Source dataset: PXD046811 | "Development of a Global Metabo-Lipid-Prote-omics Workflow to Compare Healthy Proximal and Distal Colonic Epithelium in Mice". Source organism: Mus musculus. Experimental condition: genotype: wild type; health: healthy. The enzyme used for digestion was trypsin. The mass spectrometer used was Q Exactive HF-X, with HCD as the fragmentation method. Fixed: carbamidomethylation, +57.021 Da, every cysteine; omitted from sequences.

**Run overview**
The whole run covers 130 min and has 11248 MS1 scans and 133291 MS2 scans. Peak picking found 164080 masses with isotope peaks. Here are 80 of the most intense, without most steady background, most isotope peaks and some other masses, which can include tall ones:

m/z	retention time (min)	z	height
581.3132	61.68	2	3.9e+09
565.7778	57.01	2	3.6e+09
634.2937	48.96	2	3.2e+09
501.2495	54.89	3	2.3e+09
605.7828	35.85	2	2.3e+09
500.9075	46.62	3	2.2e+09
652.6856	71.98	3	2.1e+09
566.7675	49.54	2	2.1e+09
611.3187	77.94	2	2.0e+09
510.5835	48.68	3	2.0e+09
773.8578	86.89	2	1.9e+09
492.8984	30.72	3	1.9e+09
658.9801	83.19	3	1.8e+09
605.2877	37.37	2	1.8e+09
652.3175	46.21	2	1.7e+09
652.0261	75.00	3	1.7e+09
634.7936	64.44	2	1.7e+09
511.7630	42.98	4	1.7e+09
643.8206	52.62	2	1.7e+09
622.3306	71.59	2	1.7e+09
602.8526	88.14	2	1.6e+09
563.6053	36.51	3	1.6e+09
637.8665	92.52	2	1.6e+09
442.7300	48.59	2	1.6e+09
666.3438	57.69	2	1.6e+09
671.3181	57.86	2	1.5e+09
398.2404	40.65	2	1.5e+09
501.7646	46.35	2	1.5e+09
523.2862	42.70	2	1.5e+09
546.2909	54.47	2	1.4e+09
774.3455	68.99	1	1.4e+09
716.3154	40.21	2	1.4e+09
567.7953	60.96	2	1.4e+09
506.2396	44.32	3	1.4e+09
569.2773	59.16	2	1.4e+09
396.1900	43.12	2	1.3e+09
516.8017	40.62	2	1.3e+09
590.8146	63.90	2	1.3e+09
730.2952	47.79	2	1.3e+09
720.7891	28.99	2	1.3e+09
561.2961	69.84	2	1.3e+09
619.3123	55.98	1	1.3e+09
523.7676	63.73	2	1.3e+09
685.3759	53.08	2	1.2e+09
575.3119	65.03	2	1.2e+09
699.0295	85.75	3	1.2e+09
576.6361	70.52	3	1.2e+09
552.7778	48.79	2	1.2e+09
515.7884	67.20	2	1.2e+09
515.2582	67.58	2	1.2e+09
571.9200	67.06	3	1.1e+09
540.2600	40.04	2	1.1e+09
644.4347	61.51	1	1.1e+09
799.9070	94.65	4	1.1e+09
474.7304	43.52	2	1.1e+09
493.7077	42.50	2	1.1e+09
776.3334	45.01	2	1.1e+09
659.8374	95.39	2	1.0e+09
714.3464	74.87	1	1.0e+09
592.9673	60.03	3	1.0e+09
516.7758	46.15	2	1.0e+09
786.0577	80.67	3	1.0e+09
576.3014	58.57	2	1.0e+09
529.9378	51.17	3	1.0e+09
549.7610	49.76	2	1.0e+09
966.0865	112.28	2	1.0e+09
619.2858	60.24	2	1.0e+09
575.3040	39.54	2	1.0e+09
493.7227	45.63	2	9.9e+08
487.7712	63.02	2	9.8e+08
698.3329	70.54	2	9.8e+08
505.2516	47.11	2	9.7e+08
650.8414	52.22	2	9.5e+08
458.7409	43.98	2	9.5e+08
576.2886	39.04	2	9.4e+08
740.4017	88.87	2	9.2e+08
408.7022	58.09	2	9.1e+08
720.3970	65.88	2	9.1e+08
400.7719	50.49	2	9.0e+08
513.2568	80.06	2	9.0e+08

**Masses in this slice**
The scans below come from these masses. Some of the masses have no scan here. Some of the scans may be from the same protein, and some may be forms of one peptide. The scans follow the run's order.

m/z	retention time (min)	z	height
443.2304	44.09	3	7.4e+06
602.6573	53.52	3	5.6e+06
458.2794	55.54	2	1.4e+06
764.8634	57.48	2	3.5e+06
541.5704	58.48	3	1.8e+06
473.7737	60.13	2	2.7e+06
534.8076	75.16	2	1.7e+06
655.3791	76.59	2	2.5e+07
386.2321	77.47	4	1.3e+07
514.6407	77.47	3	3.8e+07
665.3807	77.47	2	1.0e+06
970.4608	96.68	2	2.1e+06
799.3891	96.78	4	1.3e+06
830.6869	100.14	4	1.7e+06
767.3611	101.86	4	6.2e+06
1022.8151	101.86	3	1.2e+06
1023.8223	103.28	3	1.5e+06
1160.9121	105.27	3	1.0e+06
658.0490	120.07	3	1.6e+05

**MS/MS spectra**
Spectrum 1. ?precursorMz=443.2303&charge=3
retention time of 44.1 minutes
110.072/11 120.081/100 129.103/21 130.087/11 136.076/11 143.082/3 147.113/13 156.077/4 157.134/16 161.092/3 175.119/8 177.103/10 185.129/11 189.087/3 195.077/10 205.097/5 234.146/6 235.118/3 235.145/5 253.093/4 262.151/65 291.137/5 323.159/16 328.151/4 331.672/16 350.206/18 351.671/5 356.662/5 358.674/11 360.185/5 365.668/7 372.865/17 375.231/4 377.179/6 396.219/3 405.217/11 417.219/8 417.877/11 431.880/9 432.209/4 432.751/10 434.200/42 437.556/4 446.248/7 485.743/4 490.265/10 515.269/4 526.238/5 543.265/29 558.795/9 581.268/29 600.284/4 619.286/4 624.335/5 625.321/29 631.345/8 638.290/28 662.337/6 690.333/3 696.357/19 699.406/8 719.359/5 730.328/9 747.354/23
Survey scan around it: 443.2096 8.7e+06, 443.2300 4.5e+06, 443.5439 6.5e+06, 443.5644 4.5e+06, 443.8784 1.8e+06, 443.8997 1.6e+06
Candidate: NPHN[+0.9840]DRFVLSK
Probability: 90%
Marked peaks: 110.072 Imm-H | 120.081 Imm-F | 129.103 y_1-H2O | 130.087 y_1-NH3 | 147.113 y_1 | 195.077 b_2-NH3 | 234.146 y_2 | 372.865 y_9 3+ | 405.217 y_10 3+ | 432.751 y_7 2+ | 437.556 p-NH3 3+ | 490.265 y_8 2+ | 558.795 y_9 2+

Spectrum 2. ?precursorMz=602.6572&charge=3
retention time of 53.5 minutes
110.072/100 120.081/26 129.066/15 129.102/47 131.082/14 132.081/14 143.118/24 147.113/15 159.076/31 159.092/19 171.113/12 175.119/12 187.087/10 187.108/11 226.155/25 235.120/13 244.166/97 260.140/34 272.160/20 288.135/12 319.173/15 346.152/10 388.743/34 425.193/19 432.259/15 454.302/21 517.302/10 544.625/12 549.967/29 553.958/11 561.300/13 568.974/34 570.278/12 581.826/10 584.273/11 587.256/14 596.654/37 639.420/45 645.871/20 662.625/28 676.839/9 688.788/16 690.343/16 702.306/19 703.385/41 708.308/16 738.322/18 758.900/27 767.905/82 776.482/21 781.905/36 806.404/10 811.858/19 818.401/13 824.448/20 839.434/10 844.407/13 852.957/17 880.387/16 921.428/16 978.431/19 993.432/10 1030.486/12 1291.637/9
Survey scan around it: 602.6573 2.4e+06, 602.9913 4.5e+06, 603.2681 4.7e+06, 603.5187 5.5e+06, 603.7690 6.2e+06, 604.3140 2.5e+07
Candidate: TGIEDKEAWHGKPLPK
Probability: 99%
Marked peaks: 110.072 Imm-H | 129.102 y_1-H2O | 131.082 a_2 | 143.118 internal GI-CO | 147.113 y_1 | 159.076 b_2 | 159.092 Imm-W | 171.113 internal GI | 226.155 y_2-H2O | 244.166 y_2 | 272.160 b_3 | 388.743 y_7 2+ | 454.302 y_4 | 517.302 y_9 2+ | 549.967 y_14 3+ | 568.974 y_15 3+ | 581.826 y_10 2+ | 584.273 b_10 2+ | 596.654 p-H2O 3+ | 639.420 y_6 | 645.871 y_11 2+ | 676.839 b_12 2+ | 703.385 y_12 2+ | 758.900 y_13-H2O 2+ | 767.905 y_13 2+ | 776.482 y_7 | 781.905 b_14 2+ | 824.448 y_14 2+ | 844.407 b_8 | 852.957 y_15 2+ | 1030.486 b_9

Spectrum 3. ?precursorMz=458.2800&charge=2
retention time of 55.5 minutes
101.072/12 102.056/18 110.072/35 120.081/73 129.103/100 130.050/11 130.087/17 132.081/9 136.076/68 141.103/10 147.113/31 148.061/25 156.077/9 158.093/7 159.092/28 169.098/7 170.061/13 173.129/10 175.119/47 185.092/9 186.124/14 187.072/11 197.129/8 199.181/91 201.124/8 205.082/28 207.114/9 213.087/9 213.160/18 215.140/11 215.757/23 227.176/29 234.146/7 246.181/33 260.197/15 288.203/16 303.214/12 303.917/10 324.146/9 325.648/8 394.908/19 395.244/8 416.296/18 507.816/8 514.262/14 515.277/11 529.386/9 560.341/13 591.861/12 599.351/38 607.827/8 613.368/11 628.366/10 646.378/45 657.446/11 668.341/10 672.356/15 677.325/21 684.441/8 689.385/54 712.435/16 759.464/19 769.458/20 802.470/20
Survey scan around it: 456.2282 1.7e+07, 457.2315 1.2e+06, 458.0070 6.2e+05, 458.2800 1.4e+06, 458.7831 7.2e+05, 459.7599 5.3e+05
Candidate: LIEEKVGK
Probability: 95%
Marked peaks: 102.056 Imm-E | 129.103 y_1-H2O | 130.087 y_1-NH3 | 147.113 y_1 | 186.124 y_2-H2O | 199.181 a_2 | 227.176 b_2 | 560.341 y_5 | 672.356 y_6-NH3 | 689.385 y_6 | 712.435 b_6 | 769.458 b_7 | 802.470 y_7

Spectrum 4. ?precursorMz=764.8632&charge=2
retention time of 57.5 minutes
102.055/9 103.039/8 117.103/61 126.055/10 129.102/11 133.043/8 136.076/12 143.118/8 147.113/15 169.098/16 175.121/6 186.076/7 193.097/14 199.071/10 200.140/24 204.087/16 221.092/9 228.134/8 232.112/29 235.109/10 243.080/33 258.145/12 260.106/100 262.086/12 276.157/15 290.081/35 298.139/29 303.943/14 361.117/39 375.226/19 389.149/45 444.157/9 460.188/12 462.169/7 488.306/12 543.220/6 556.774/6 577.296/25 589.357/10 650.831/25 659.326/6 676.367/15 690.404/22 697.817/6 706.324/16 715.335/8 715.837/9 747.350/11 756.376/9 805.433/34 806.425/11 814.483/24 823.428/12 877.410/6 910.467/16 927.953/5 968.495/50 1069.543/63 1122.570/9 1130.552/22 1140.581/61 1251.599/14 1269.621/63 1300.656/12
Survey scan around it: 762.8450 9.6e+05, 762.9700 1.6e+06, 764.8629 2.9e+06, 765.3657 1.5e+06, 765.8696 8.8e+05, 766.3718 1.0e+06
Candidate: VCEATYDTTLVEK
Probability: 99%
Marked peaks: 102.055 Imm-E | 129.102 y_1-H2O | 133.043 Imm-C(cam) | 136.076 Imm-Y | 147.113 y_1 | 232.112 a_2 | 258.145 y_2-H2O | 260.106 b_2 | 262.086 internal CE-CO | 276.157 y_2 | 290.081 internal CE | 361.117 internal CEA | 375.226 y_3 | 389.149 b_3 | 460.188 b_4 | 462.169 internal CEAT | 488.306 y_4 | 543.220 b_5-H2O | 589.357 y_5 | 690.404 y_6 | 706.324 y_12-H2O 2+ | 715.335 y_12 2+ | 715.837 y_12 2+ isotope | 805.433 y_7 | 968.495 y_8 | 1069.543 y_9 | 1122.570 y_10-H2O | 1140.581 y_10 | 1269.621 y_11

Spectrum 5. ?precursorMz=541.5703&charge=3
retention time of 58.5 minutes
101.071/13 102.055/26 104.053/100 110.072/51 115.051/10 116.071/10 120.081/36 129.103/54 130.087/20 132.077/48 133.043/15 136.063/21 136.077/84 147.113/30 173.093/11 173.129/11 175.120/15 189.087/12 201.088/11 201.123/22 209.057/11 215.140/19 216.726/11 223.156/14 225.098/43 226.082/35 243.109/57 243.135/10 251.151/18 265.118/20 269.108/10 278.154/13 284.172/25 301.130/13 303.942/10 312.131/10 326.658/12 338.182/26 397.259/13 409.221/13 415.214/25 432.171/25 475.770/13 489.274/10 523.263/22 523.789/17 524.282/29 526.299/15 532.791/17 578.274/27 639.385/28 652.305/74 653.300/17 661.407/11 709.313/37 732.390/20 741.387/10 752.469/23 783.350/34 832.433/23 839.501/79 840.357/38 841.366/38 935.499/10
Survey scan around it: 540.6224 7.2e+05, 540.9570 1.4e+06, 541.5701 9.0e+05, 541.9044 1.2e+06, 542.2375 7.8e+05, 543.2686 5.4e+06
Candidate: SHLANEMMMYHMK
Probability: 99%
Marked peaks: 102.055 Imm-E | 104.053 Imm-M | 110.072 Imm-H | 129.103 y_1-H2O | 130.087 y_1-NH3 | 136.077 Imm-Y | 147.113 y_1 | 225.098 b_2 | 278.154 y_2 | 326.658 b_6 2+ | 338.182 b_3 | 409.221 b_4 | 415.214 y_3 | 432.171 internal MYH | 523.263 b_5 | 578.274 y_4 | 652.305 b_6 | 709.313 y_5 | 783.350 b_7 | 840.357 y_6 | 841.366 y_6 isotope

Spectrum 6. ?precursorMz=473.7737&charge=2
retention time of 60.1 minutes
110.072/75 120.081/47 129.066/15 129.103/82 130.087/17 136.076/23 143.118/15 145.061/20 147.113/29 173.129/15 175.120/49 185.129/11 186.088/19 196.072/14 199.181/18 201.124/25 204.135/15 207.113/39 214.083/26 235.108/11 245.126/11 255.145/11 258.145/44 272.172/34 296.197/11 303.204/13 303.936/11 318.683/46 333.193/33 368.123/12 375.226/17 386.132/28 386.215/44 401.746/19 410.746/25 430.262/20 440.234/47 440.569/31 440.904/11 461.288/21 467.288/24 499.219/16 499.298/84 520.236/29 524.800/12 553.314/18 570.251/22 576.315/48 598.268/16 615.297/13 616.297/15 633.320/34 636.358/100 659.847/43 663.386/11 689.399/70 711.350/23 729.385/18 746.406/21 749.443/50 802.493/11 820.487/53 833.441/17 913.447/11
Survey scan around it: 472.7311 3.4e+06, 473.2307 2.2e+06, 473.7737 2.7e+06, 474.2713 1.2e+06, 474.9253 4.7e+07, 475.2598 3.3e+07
Candidate: SGLLDKWK
Probability: 99%
Marked peaks: 129.103 y_1-H2O | 130.087 y_1-NH3 | 145.061 b_2 | 147.113 y_1 | 258.145 b_3 | 333.193 y_2 | 401.746 y_6 2+ | 461.288 y_3 | 576.315 y_4 | 689.399 y_5
Probable co-eluting peptide: LSILSEER, 2+, precursor 473.76. Ions: 175.120 y_1 | 201.124 b_2 | 520.236 y_4 | 633.320 y_5 | 746.406 y_6 | 833.441 y_7

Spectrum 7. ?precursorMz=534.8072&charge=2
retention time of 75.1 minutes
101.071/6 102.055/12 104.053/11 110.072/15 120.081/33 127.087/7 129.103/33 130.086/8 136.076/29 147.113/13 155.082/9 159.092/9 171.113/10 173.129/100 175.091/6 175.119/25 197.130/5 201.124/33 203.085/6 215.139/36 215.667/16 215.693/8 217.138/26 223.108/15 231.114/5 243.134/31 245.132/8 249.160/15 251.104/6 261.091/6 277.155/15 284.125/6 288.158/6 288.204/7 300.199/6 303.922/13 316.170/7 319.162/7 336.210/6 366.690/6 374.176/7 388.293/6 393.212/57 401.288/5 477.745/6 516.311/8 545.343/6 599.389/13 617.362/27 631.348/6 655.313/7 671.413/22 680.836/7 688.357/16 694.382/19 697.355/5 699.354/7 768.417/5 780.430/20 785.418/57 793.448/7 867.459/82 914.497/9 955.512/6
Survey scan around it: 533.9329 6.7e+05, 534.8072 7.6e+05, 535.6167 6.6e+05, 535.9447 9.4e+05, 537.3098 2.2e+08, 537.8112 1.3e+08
Candidate: LGLPGDVIER
Probability: 99%
Marked peaks: 102.055 Imm-E | 171.113 b_2 | 175.119 y_1 | 316.170 y_5 2+ | 393.212 y_7 2+ | 516.311 y_4 | 631.348 y_5 | 688.357 y_6 | 785.418 y_7 | 955.512 y_9

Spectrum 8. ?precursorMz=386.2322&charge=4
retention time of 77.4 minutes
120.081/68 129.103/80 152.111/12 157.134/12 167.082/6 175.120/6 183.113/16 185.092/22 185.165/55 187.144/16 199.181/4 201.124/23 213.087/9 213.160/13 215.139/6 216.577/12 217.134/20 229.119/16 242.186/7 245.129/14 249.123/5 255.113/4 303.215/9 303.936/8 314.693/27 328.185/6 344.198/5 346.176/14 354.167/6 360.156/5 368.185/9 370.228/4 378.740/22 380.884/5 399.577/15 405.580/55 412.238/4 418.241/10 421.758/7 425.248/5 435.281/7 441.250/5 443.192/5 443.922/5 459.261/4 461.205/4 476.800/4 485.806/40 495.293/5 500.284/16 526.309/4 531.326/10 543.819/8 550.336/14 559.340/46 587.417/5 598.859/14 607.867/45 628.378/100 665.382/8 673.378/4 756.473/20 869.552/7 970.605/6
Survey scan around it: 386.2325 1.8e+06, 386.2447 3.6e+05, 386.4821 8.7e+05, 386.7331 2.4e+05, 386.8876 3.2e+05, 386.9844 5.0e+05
Candidate: VLDPFTIKPLDRK
Probability: 99%
Marked peaks: 120.081 Imm-F | 129.103 y_1-H2O | 152.111 y_2 2+ | 185.092 internal DP-CO | 185.165 a_2 | 187.144 internal TI-CO | 201.124 internal LD-CO | 213.087 internal DP | 213.160 b_2 | 215.139 internal TI | 217.134 internal PF-CO | 229.119 internal LD | 242.186 internal IK | 245.129 internal PF | 249.123 internal FT | 303.215 y_2 | 314.693 y_5 2+ | 328.185 b_3 | 346.176 internal PFT | 360.156 internal DPF | 370.228 y_6-NH3 2+ | 378.740 y_6 2+ | 405.580 y_10 3+ | 418.241 y_3 | 435.281 y_7 2+ | 443.922 y_11 3+ | 459.261 internal PFTI | 461.205 internal DPFT | 476.800 y_8-H2O 2+ | 485.806 y_8 2+ | 531.326 y_4 | 550.336 y_9-H2O 2+ | 559.340 y_9 2+ | 598.859 y_10-H2O 2+ | 607.867 y_10 2+ | 628.378 y_5 | 665.382 y_11 2+ | 756.473 y_6 | 869.552 y_7 | 970.605 y_8

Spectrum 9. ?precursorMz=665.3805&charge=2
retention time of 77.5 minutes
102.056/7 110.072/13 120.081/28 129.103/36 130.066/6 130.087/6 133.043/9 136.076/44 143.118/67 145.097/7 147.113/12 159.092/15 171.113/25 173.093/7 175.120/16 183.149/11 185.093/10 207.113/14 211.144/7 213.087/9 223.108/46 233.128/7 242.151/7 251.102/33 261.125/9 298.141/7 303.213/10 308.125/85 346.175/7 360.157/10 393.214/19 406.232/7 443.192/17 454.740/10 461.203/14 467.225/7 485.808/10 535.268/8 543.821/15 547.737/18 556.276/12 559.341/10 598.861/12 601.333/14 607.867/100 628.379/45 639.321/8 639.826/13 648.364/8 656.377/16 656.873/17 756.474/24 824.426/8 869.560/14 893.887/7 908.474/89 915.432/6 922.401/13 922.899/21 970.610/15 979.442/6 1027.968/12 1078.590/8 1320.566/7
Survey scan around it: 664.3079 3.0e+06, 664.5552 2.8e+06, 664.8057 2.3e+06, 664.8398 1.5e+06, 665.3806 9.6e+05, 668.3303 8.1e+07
Compared with scan 8, the neutral mass is about 212.15 Da lighter. The two peak together, so the shorter may have broken off the longer in the ion source. The peaks in common include that scan's y_2, y_5, y_6, y_7, y_8, y_8 2+, y_9 2+ and y_10 2+.
Candidate: DPFTIKPLDRK
Probability: 99%
Marked peaks: 120.081 Imm-F | 129.103 y_1-H2O | 130.087 y_1-NH3 | 147.113 y_1 | 185.093 a_2 | 213.087 b_2 | 303.213 y_2 | 346.175 internal PFT | 360.157 b_3 | 443.192 b_4-H2O | 461.203 b_4 | 485.808 y_8 2+ | 556.276 b_5-H2O | 559.341 y_9 2+ | 598.861 y_10-H2O 2+ | 607.867 y_10 2+ | 628.379 y_5 | 656.377 p-H2O 2+ | 656.873 p-NH3 2+ | 756.474 y_6 | 869.560 y_7 | 970.610 y_8

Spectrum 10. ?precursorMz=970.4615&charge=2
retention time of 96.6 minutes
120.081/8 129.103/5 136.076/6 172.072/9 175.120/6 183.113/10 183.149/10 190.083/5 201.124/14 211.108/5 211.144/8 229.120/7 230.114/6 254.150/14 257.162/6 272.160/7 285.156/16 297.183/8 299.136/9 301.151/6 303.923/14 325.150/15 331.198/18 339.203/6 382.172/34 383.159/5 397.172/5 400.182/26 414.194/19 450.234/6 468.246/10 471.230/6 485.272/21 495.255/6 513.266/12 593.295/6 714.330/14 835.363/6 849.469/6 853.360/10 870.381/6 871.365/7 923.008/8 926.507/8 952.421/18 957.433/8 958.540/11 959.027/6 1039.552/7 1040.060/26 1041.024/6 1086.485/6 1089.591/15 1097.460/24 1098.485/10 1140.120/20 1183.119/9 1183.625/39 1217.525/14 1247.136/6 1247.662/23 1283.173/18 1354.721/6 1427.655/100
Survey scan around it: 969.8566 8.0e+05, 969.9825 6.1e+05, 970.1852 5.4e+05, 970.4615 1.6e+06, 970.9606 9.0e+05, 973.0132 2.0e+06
Candidate: EVNGLPIMESNYFDPSK
Probability: 99%
Marked peaks: 120.081 Imm-F | 129.103 y_1-H2O | 136.076 Imm-Y | 201.124 a_2 | 211.108 b_2-H2O | 229.120 b_2 | 285.156 internal NGL | 325.150 b_3-H2O | 331.198 y_3 | 382.172 b_4-H2O | 383.159 b_4-NH3 | 400.182 b_4 | 471.230 internal PIME | 485.272 a_5 | 495.255 b_5-H2O | 513.266 b_5 | 593.295 y_5 | 714.330 y_12 2+ | 957.433 y_8 | 1086.485 y_9 | 1217.525 y_10 | 1427.655 y_12

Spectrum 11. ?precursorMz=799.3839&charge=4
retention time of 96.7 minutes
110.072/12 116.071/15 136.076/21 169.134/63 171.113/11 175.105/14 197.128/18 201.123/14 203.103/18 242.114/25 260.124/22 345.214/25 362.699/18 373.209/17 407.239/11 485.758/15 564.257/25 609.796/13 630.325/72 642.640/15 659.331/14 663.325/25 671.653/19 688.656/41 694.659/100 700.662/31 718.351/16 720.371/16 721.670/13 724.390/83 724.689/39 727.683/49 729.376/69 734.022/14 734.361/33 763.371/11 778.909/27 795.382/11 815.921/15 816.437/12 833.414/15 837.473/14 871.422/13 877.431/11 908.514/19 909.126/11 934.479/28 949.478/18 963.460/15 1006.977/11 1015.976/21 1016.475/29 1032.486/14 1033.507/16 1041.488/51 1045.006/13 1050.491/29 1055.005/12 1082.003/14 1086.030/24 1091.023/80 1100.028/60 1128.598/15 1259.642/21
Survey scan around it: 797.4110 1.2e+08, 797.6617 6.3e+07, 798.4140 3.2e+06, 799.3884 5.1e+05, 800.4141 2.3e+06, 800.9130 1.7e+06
Candidate: KEHPDRFIECYIAEQNMVSIAVGCATR
Probability: 90%
Marked peaks: 110.072 Imm-H | 136.076 Imm-Y | 203.103 b_5 3+ | 564.257 y_5 | 663.325 y_6 | 734.361 y_7 | 795.382 y_15-NH3 2+ | 934.479 y_9 | 1006.977 b_16-H2O 2+ | 1015.976 b_16 2+ | 1016.475 b_16 2+ isotope
Probable co-eluting peptide: TTGIVLDSGDGVTHNVPIYEGYALPHAIMR, 4+, precursor 799.91. Ions: 260.124 b_3 | 373.209 b_4 | 724.390 y_6 | 837.473 y_7 | 908.514 y_8 | 1128.598 y_10

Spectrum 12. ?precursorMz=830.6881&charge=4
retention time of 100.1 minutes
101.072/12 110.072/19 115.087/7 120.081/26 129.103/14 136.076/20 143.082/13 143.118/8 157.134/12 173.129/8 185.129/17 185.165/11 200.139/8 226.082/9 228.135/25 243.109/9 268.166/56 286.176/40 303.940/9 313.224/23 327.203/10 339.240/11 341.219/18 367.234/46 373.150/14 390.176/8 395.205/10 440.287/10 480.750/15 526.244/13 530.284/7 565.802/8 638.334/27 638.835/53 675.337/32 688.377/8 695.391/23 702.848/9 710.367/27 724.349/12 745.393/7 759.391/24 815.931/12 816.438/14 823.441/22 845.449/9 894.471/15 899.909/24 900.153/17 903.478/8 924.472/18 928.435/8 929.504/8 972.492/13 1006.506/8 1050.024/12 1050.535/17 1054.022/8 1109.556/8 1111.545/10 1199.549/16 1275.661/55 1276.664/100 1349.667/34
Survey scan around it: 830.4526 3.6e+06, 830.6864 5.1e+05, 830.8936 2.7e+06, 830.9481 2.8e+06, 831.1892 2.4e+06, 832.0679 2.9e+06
Candidate: IPADQGIAGHVATTGQILNIPDAYAHPLFYR
Probability: 90%
Marked peaks: 101.072 Imm-Q | 110.072 Imm-H | 120.081 Imm-F | 136.076 Imm-Y | 341.219 internal ILN | 480.750 b_10 2+ | 530.284 b_11 2+ | 565.802 b_12 2+ | 675.337 y_11 2+ | 695.391 y_5 | 759.391 b_16 2+ | 815.931 b_17 2+ | 816.438 b_17 2+ isotope | 823.441 b_9 | 845.449 y_14 2+ | 903.478 y_7 | 929.504 b_19 2+ | 1349.667 y_11

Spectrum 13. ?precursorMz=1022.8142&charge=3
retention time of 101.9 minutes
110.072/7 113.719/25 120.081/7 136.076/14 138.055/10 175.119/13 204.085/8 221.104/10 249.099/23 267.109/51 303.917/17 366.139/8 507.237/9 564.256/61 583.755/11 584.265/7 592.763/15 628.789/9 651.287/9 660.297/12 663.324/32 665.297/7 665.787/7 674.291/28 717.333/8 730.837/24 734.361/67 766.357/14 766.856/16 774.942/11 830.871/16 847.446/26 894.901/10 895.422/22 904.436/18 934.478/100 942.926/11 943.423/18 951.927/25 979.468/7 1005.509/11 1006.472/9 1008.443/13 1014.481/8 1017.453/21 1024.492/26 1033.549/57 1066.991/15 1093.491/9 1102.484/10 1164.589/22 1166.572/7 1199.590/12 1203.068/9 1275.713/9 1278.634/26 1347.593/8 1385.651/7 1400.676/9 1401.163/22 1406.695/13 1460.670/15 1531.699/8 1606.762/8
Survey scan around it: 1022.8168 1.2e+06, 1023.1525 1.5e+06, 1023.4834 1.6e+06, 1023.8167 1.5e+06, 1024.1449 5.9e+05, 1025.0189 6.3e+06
Against scan 11, this peptide measures about 128.09 Da lighter. The peaks in common include scan 11's y_5, y_6, y_7 and y_9. Shifted by that mass, divided by the ion's charge: that scan's b_16 2+ to 951.927 (b_15 2+ here).
Candidate: EHPDRFIECYIAEQNMVSIAVGCATR
Probability: 99%
Marked peaks: 110.072 Imm-H | 120.081 Imm-F | 136.076 Imm-Y | 175.119 y_1 | 249.099 b_2-H2O | 267.109 b_2 | 507.237 y_4 | 564.256 y_5 | 583.755 b_9-H2O 2+ | 592.763 b_9 2+ | 663.324 y_6 | 665.297 b_10-H2O 2+ | 665.787 b_10-NH3 2+ | 674.291 b_10 2+ | 717.333 y_7-NH3 | 730.837 b_11 2+ | 734.361 y_7 | 766.357 b_12 2+ | 766.856 b_12 2+ isotope | 830.871 b_13 2+ | 847.446 y_8 | 894.901 b_14 2+ | 934.478 y_9 | 942.926 b_15-H2O 2+ | 943.423 b_15-NH3 2+ | 951.927 b_15 2+ | 1006.472 b_8-H2O | 1008.443 b_16-H2O 2+ | 1017.453 b_16 2+ | 1024.492 b_8 | 1033.549 y_10 | 1066.991 b_17 2+ | 1164.589 y_11 | 1278.634 y_12 | 1347.593 b_10 | 1400.676 y_24 2+ | 1406.695 y_13 | 1460.670 b_11 | 1531.699 b_12 | 1606.762 y_15

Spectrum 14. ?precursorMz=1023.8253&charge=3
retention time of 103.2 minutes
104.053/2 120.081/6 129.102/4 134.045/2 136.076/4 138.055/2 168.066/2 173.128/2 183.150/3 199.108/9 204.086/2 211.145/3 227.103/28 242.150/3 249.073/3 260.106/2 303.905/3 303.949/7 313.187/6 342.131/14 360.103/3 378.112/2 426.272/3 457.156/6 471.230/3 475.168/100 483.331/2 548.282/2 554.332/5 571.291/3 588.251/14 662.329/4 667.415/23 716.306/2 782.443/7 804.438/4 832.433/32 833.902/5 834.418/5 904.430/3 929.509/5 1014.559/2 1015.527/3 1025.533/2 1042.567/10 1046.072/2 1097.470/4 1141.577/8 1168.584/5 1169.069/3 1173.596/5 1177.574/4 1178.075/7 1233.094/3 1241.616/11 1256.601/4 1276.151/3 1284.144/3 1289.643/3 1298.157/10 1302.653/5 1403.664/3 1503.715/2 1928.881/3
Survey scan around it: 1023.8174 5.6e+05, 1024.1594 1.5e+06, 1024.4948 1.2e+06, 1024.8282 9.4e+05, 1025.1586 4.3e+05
Candidate: YREVNGLPIMESNYFDPSKIQLPEDD
Probability: 99%
Marked peaks: 104.053 Imm-M | 120.081 Imm-F | 134.045 y_1 | 136.076 Imm-Y | 183.150 internal LP-CO | 199.108 internal PE-CO | 211.145 internal LP | 227.103 internal PE | 242.150 internal IQ | 249.073 y_2 | 313.187 internal PSK | 342.131 internal PED | 360.103 y_3-H2O | 378.112 y_3 | 426.272 internal PSKI | 457.156 y_4-H2O | 471.230 internal PIME | 475.168 y_4 | 483.331 internal KIQL | 548.282 b_4 | 554.332 internal PSKIQ | 571.291 y_10 2+ | 588.251 y_5 | 662.329 b_5 | 667.415 internal PSKIQL | 716.306 y_6 | 804.438 a_7 | 832.433 b_7 | 833.902 b_14 2+ | 1025.533 b_9-NH3 | 1042.567 b_9 | 1141.577 y_10 | 1168.584 b_20-H2O 2+ | 1169.069 b_20-NH3 2+ | 1173.596 b_10 | 1177.574 b_20 2+ | 1178.075 b_20 2+ isotope | 1233.094 b_21-NH3 2+ | 1241.616 b_21 2+ | 1256.601 y_11 | 1289.643 b_22-NH3 2+ | 1298.157 b_22 2+ | 1302.653 b_11 | 1403.664 y_12 | 1503.715 b_13 | 1928.881 b_16

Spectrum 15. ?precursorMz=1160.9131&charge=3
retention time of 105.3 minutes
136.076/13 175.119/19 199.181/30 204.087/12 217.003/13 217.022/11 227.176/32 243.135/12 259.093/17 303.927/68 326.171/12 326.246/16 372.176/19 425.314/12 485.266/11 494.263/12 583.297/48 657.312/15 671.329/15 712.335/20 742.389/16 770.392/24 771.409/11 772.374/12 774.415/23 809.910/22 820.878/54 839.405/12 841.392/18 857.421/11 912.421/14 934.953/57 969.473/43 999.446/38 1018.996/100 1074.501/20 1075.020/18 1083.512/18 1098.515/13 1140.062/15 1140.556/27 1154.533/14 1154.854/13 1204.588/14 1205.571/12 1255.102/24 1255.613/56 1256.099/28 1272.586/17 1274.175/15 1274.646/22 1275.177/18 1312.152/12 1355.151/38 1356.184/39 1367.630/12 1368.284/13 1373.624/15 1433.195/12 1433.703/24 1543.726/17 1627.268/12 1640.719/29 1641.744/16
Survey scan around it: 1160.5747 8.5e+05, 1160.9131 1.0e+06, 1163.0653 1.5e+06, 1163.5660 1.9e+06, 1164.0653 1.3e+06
Candidate: LLEEEGVSLTELEPAPLDGLTSSVSAEEPSSHR with an M+2 precursor
Probability: 99%
Marked peaks: 175.119 y_1 | 199.181 a_2 | 227.176 b_2 | 243.135 internal LE | 259.093 internal EE | 326.171 internal PLD | 372.176 internal LEE | 485.266 b_4 | 494.263 internal PAPLD | 583.297 y_5 | 671.329 b_6 | 712.335 y_6 | 770.392 b_7 | 772.374 y_15 2+ | 820.878 y_16-H2O 2+ | 839.405 b_8-H2O | 841.392 y_7 | 857.421 b_8 | 912.421 y_8 | 934.953 y_18 2+ | 999.446 y_9 | 1018.996 y_20 2+ | 1074.501 y_21-H2O 2+ | 1075.020 y_21-NH3 2+ | 1083.512 y_21 2+ | 1098.515 y_10 | 1140.062 y_22 2+ | 1140.556 y_22 2+ isotope | 1204.588 y_23 2+ | 1255.102 y_24 2+ | 1255.613 y_24 2+ isotope | 1272.586 y_12 | 1355.151 y_26 2+ | 1373.624 y_13 | 1433.195 y_28 2+ | 1433.703 y_28 2+ isotope | 1543.726 y_15 | 1640.719 y_16-H2O | 1641.744 y_16-NH3

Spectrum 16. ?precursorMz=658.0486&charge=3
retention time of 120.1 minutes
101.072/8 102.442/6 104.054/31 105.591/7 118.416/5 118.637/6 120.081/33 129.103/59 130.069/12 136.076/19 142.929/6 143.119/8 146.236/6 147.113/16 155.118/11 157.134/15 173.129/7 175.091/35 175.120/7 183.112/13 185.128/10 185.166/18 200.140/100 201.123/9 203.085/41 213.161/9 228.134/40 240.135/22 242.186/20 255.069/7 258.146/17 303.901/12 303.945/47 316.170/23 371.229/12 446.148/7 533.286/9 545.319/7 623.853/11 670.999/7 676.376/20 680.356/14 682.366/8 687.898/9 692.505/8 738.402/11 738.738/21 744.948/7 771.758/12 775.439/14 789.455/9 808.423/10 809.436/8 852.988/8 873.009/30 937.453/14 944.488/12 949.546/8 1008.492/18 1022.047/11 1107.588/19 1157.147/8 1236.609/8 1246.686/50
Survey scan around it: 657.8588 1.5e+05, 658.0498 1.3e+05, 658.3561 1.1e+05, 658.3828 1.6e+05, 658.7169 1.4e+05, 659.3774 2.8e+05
Candidate: NLGSLLKPGGFLVMVDALK
Probability: 90%
Marked peaks: 104.054 Imm-M | 120.081 Imm-F | 129.103 y_1-H2O | 147.113 y_1 | 200.140 a_2 | 228.134 b_2 | 240.135 internal LGS-H2O | 242.186 y_2-H2O | 258.146 internal LGS | 371.229 internal LGSL | 545.319 y_5 | 623.853 y_12 2+ | 676.376 y_6 | 687.898 y_13 2+ | 775.439 y_7 | 873.009 y_17 2+ | 1246.686 y_12
Probable co-eluting peptide: MALVGLGVSHSVLKQVAEQFLNMR, 4+, precursor 657.61. Ions: 175.120 y_1 | 203.085 b_2 | 316.170 b_3 | 533.286 y_4 | 680.356 y_5 | 937.453 y_7 | 1008.492 y_8

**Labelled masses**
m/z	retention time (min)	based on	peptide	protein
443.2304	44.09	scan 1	NPHN[+0.9840]DRFVLSK	Tkt
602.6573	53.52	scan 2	TGIEDKEAWHGKPLPK	Tkt
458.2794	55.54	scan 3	LIEEKVGK	RNA-directed DNA polymerase (O08906)
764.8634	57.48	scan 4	VCEATYDTTLVEK	Ptp4a1
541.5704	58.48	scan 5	SHLANEMMMYHMK	Pde2a
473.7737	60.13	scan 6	SGLLDKWK	Spcs2
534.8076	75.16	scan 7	LGLPGDVIER	Fabp6
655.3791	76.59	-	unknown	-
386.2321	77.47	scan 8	VLDPFTIKPLDRK	Tkt
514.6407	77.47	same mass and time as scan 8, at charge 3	VLDPFTIKPLDRK	Tkt
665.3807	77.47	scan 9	DPFTIKPLDRK	Tkt
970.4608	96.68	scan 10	EVNGLPIMESNYFDPSK	Ndufb11
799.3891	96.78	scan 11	KEHPDRFIECYIAEQNMVSIAVGCATR	Tkt
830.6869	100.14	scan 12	IPADQGIAGHVATTGQILNIPDAYAHPLFYR	Pde2a
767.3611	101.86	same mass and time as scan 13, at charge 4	EHPDRFIECYIAEQNMVSIAVGCATR	Tkt
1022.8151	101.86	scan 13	EHPDRFIECYIAEQNMVSIAVGCATR	Tkt
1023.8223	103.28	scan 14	YREVNGLPIMESNYFDPSKIQLPEDD	Ndufb11
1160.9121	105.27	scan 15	LLEEEGVSLTELEPAPLDGLTSSVSAEEPSSHR with an M+2 precursor	Ciao3
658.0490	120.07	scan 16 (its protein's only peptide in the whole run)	NLGSLLKPGGFLVMVDALK	Nnmt (rests on one peptide)

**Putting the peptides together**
- Scans 1, 2, 8, 9, 11 and 13: 6 peptides of Transketolase (Tkt, P40142). These scans cover residues 65-75, 249-264, 353-379 and 531-543 of its 623 residues.
- Scans 5 and 12: 2 peptides of cGMP-dependent 3',5'-cyclic phosphodiesterase (Pde2a, Q922S4). These scans cover residues 458-488 and 563-575 of its 939 residues.
- Scans 10 and 14: 2 peptides of NADH dehydrogenase [ubiquinone] 1 beta subcomplex subunit 11, mitochondrial (Ndufb11, O09111). These scans cover residues 126-151 of its 151 residues.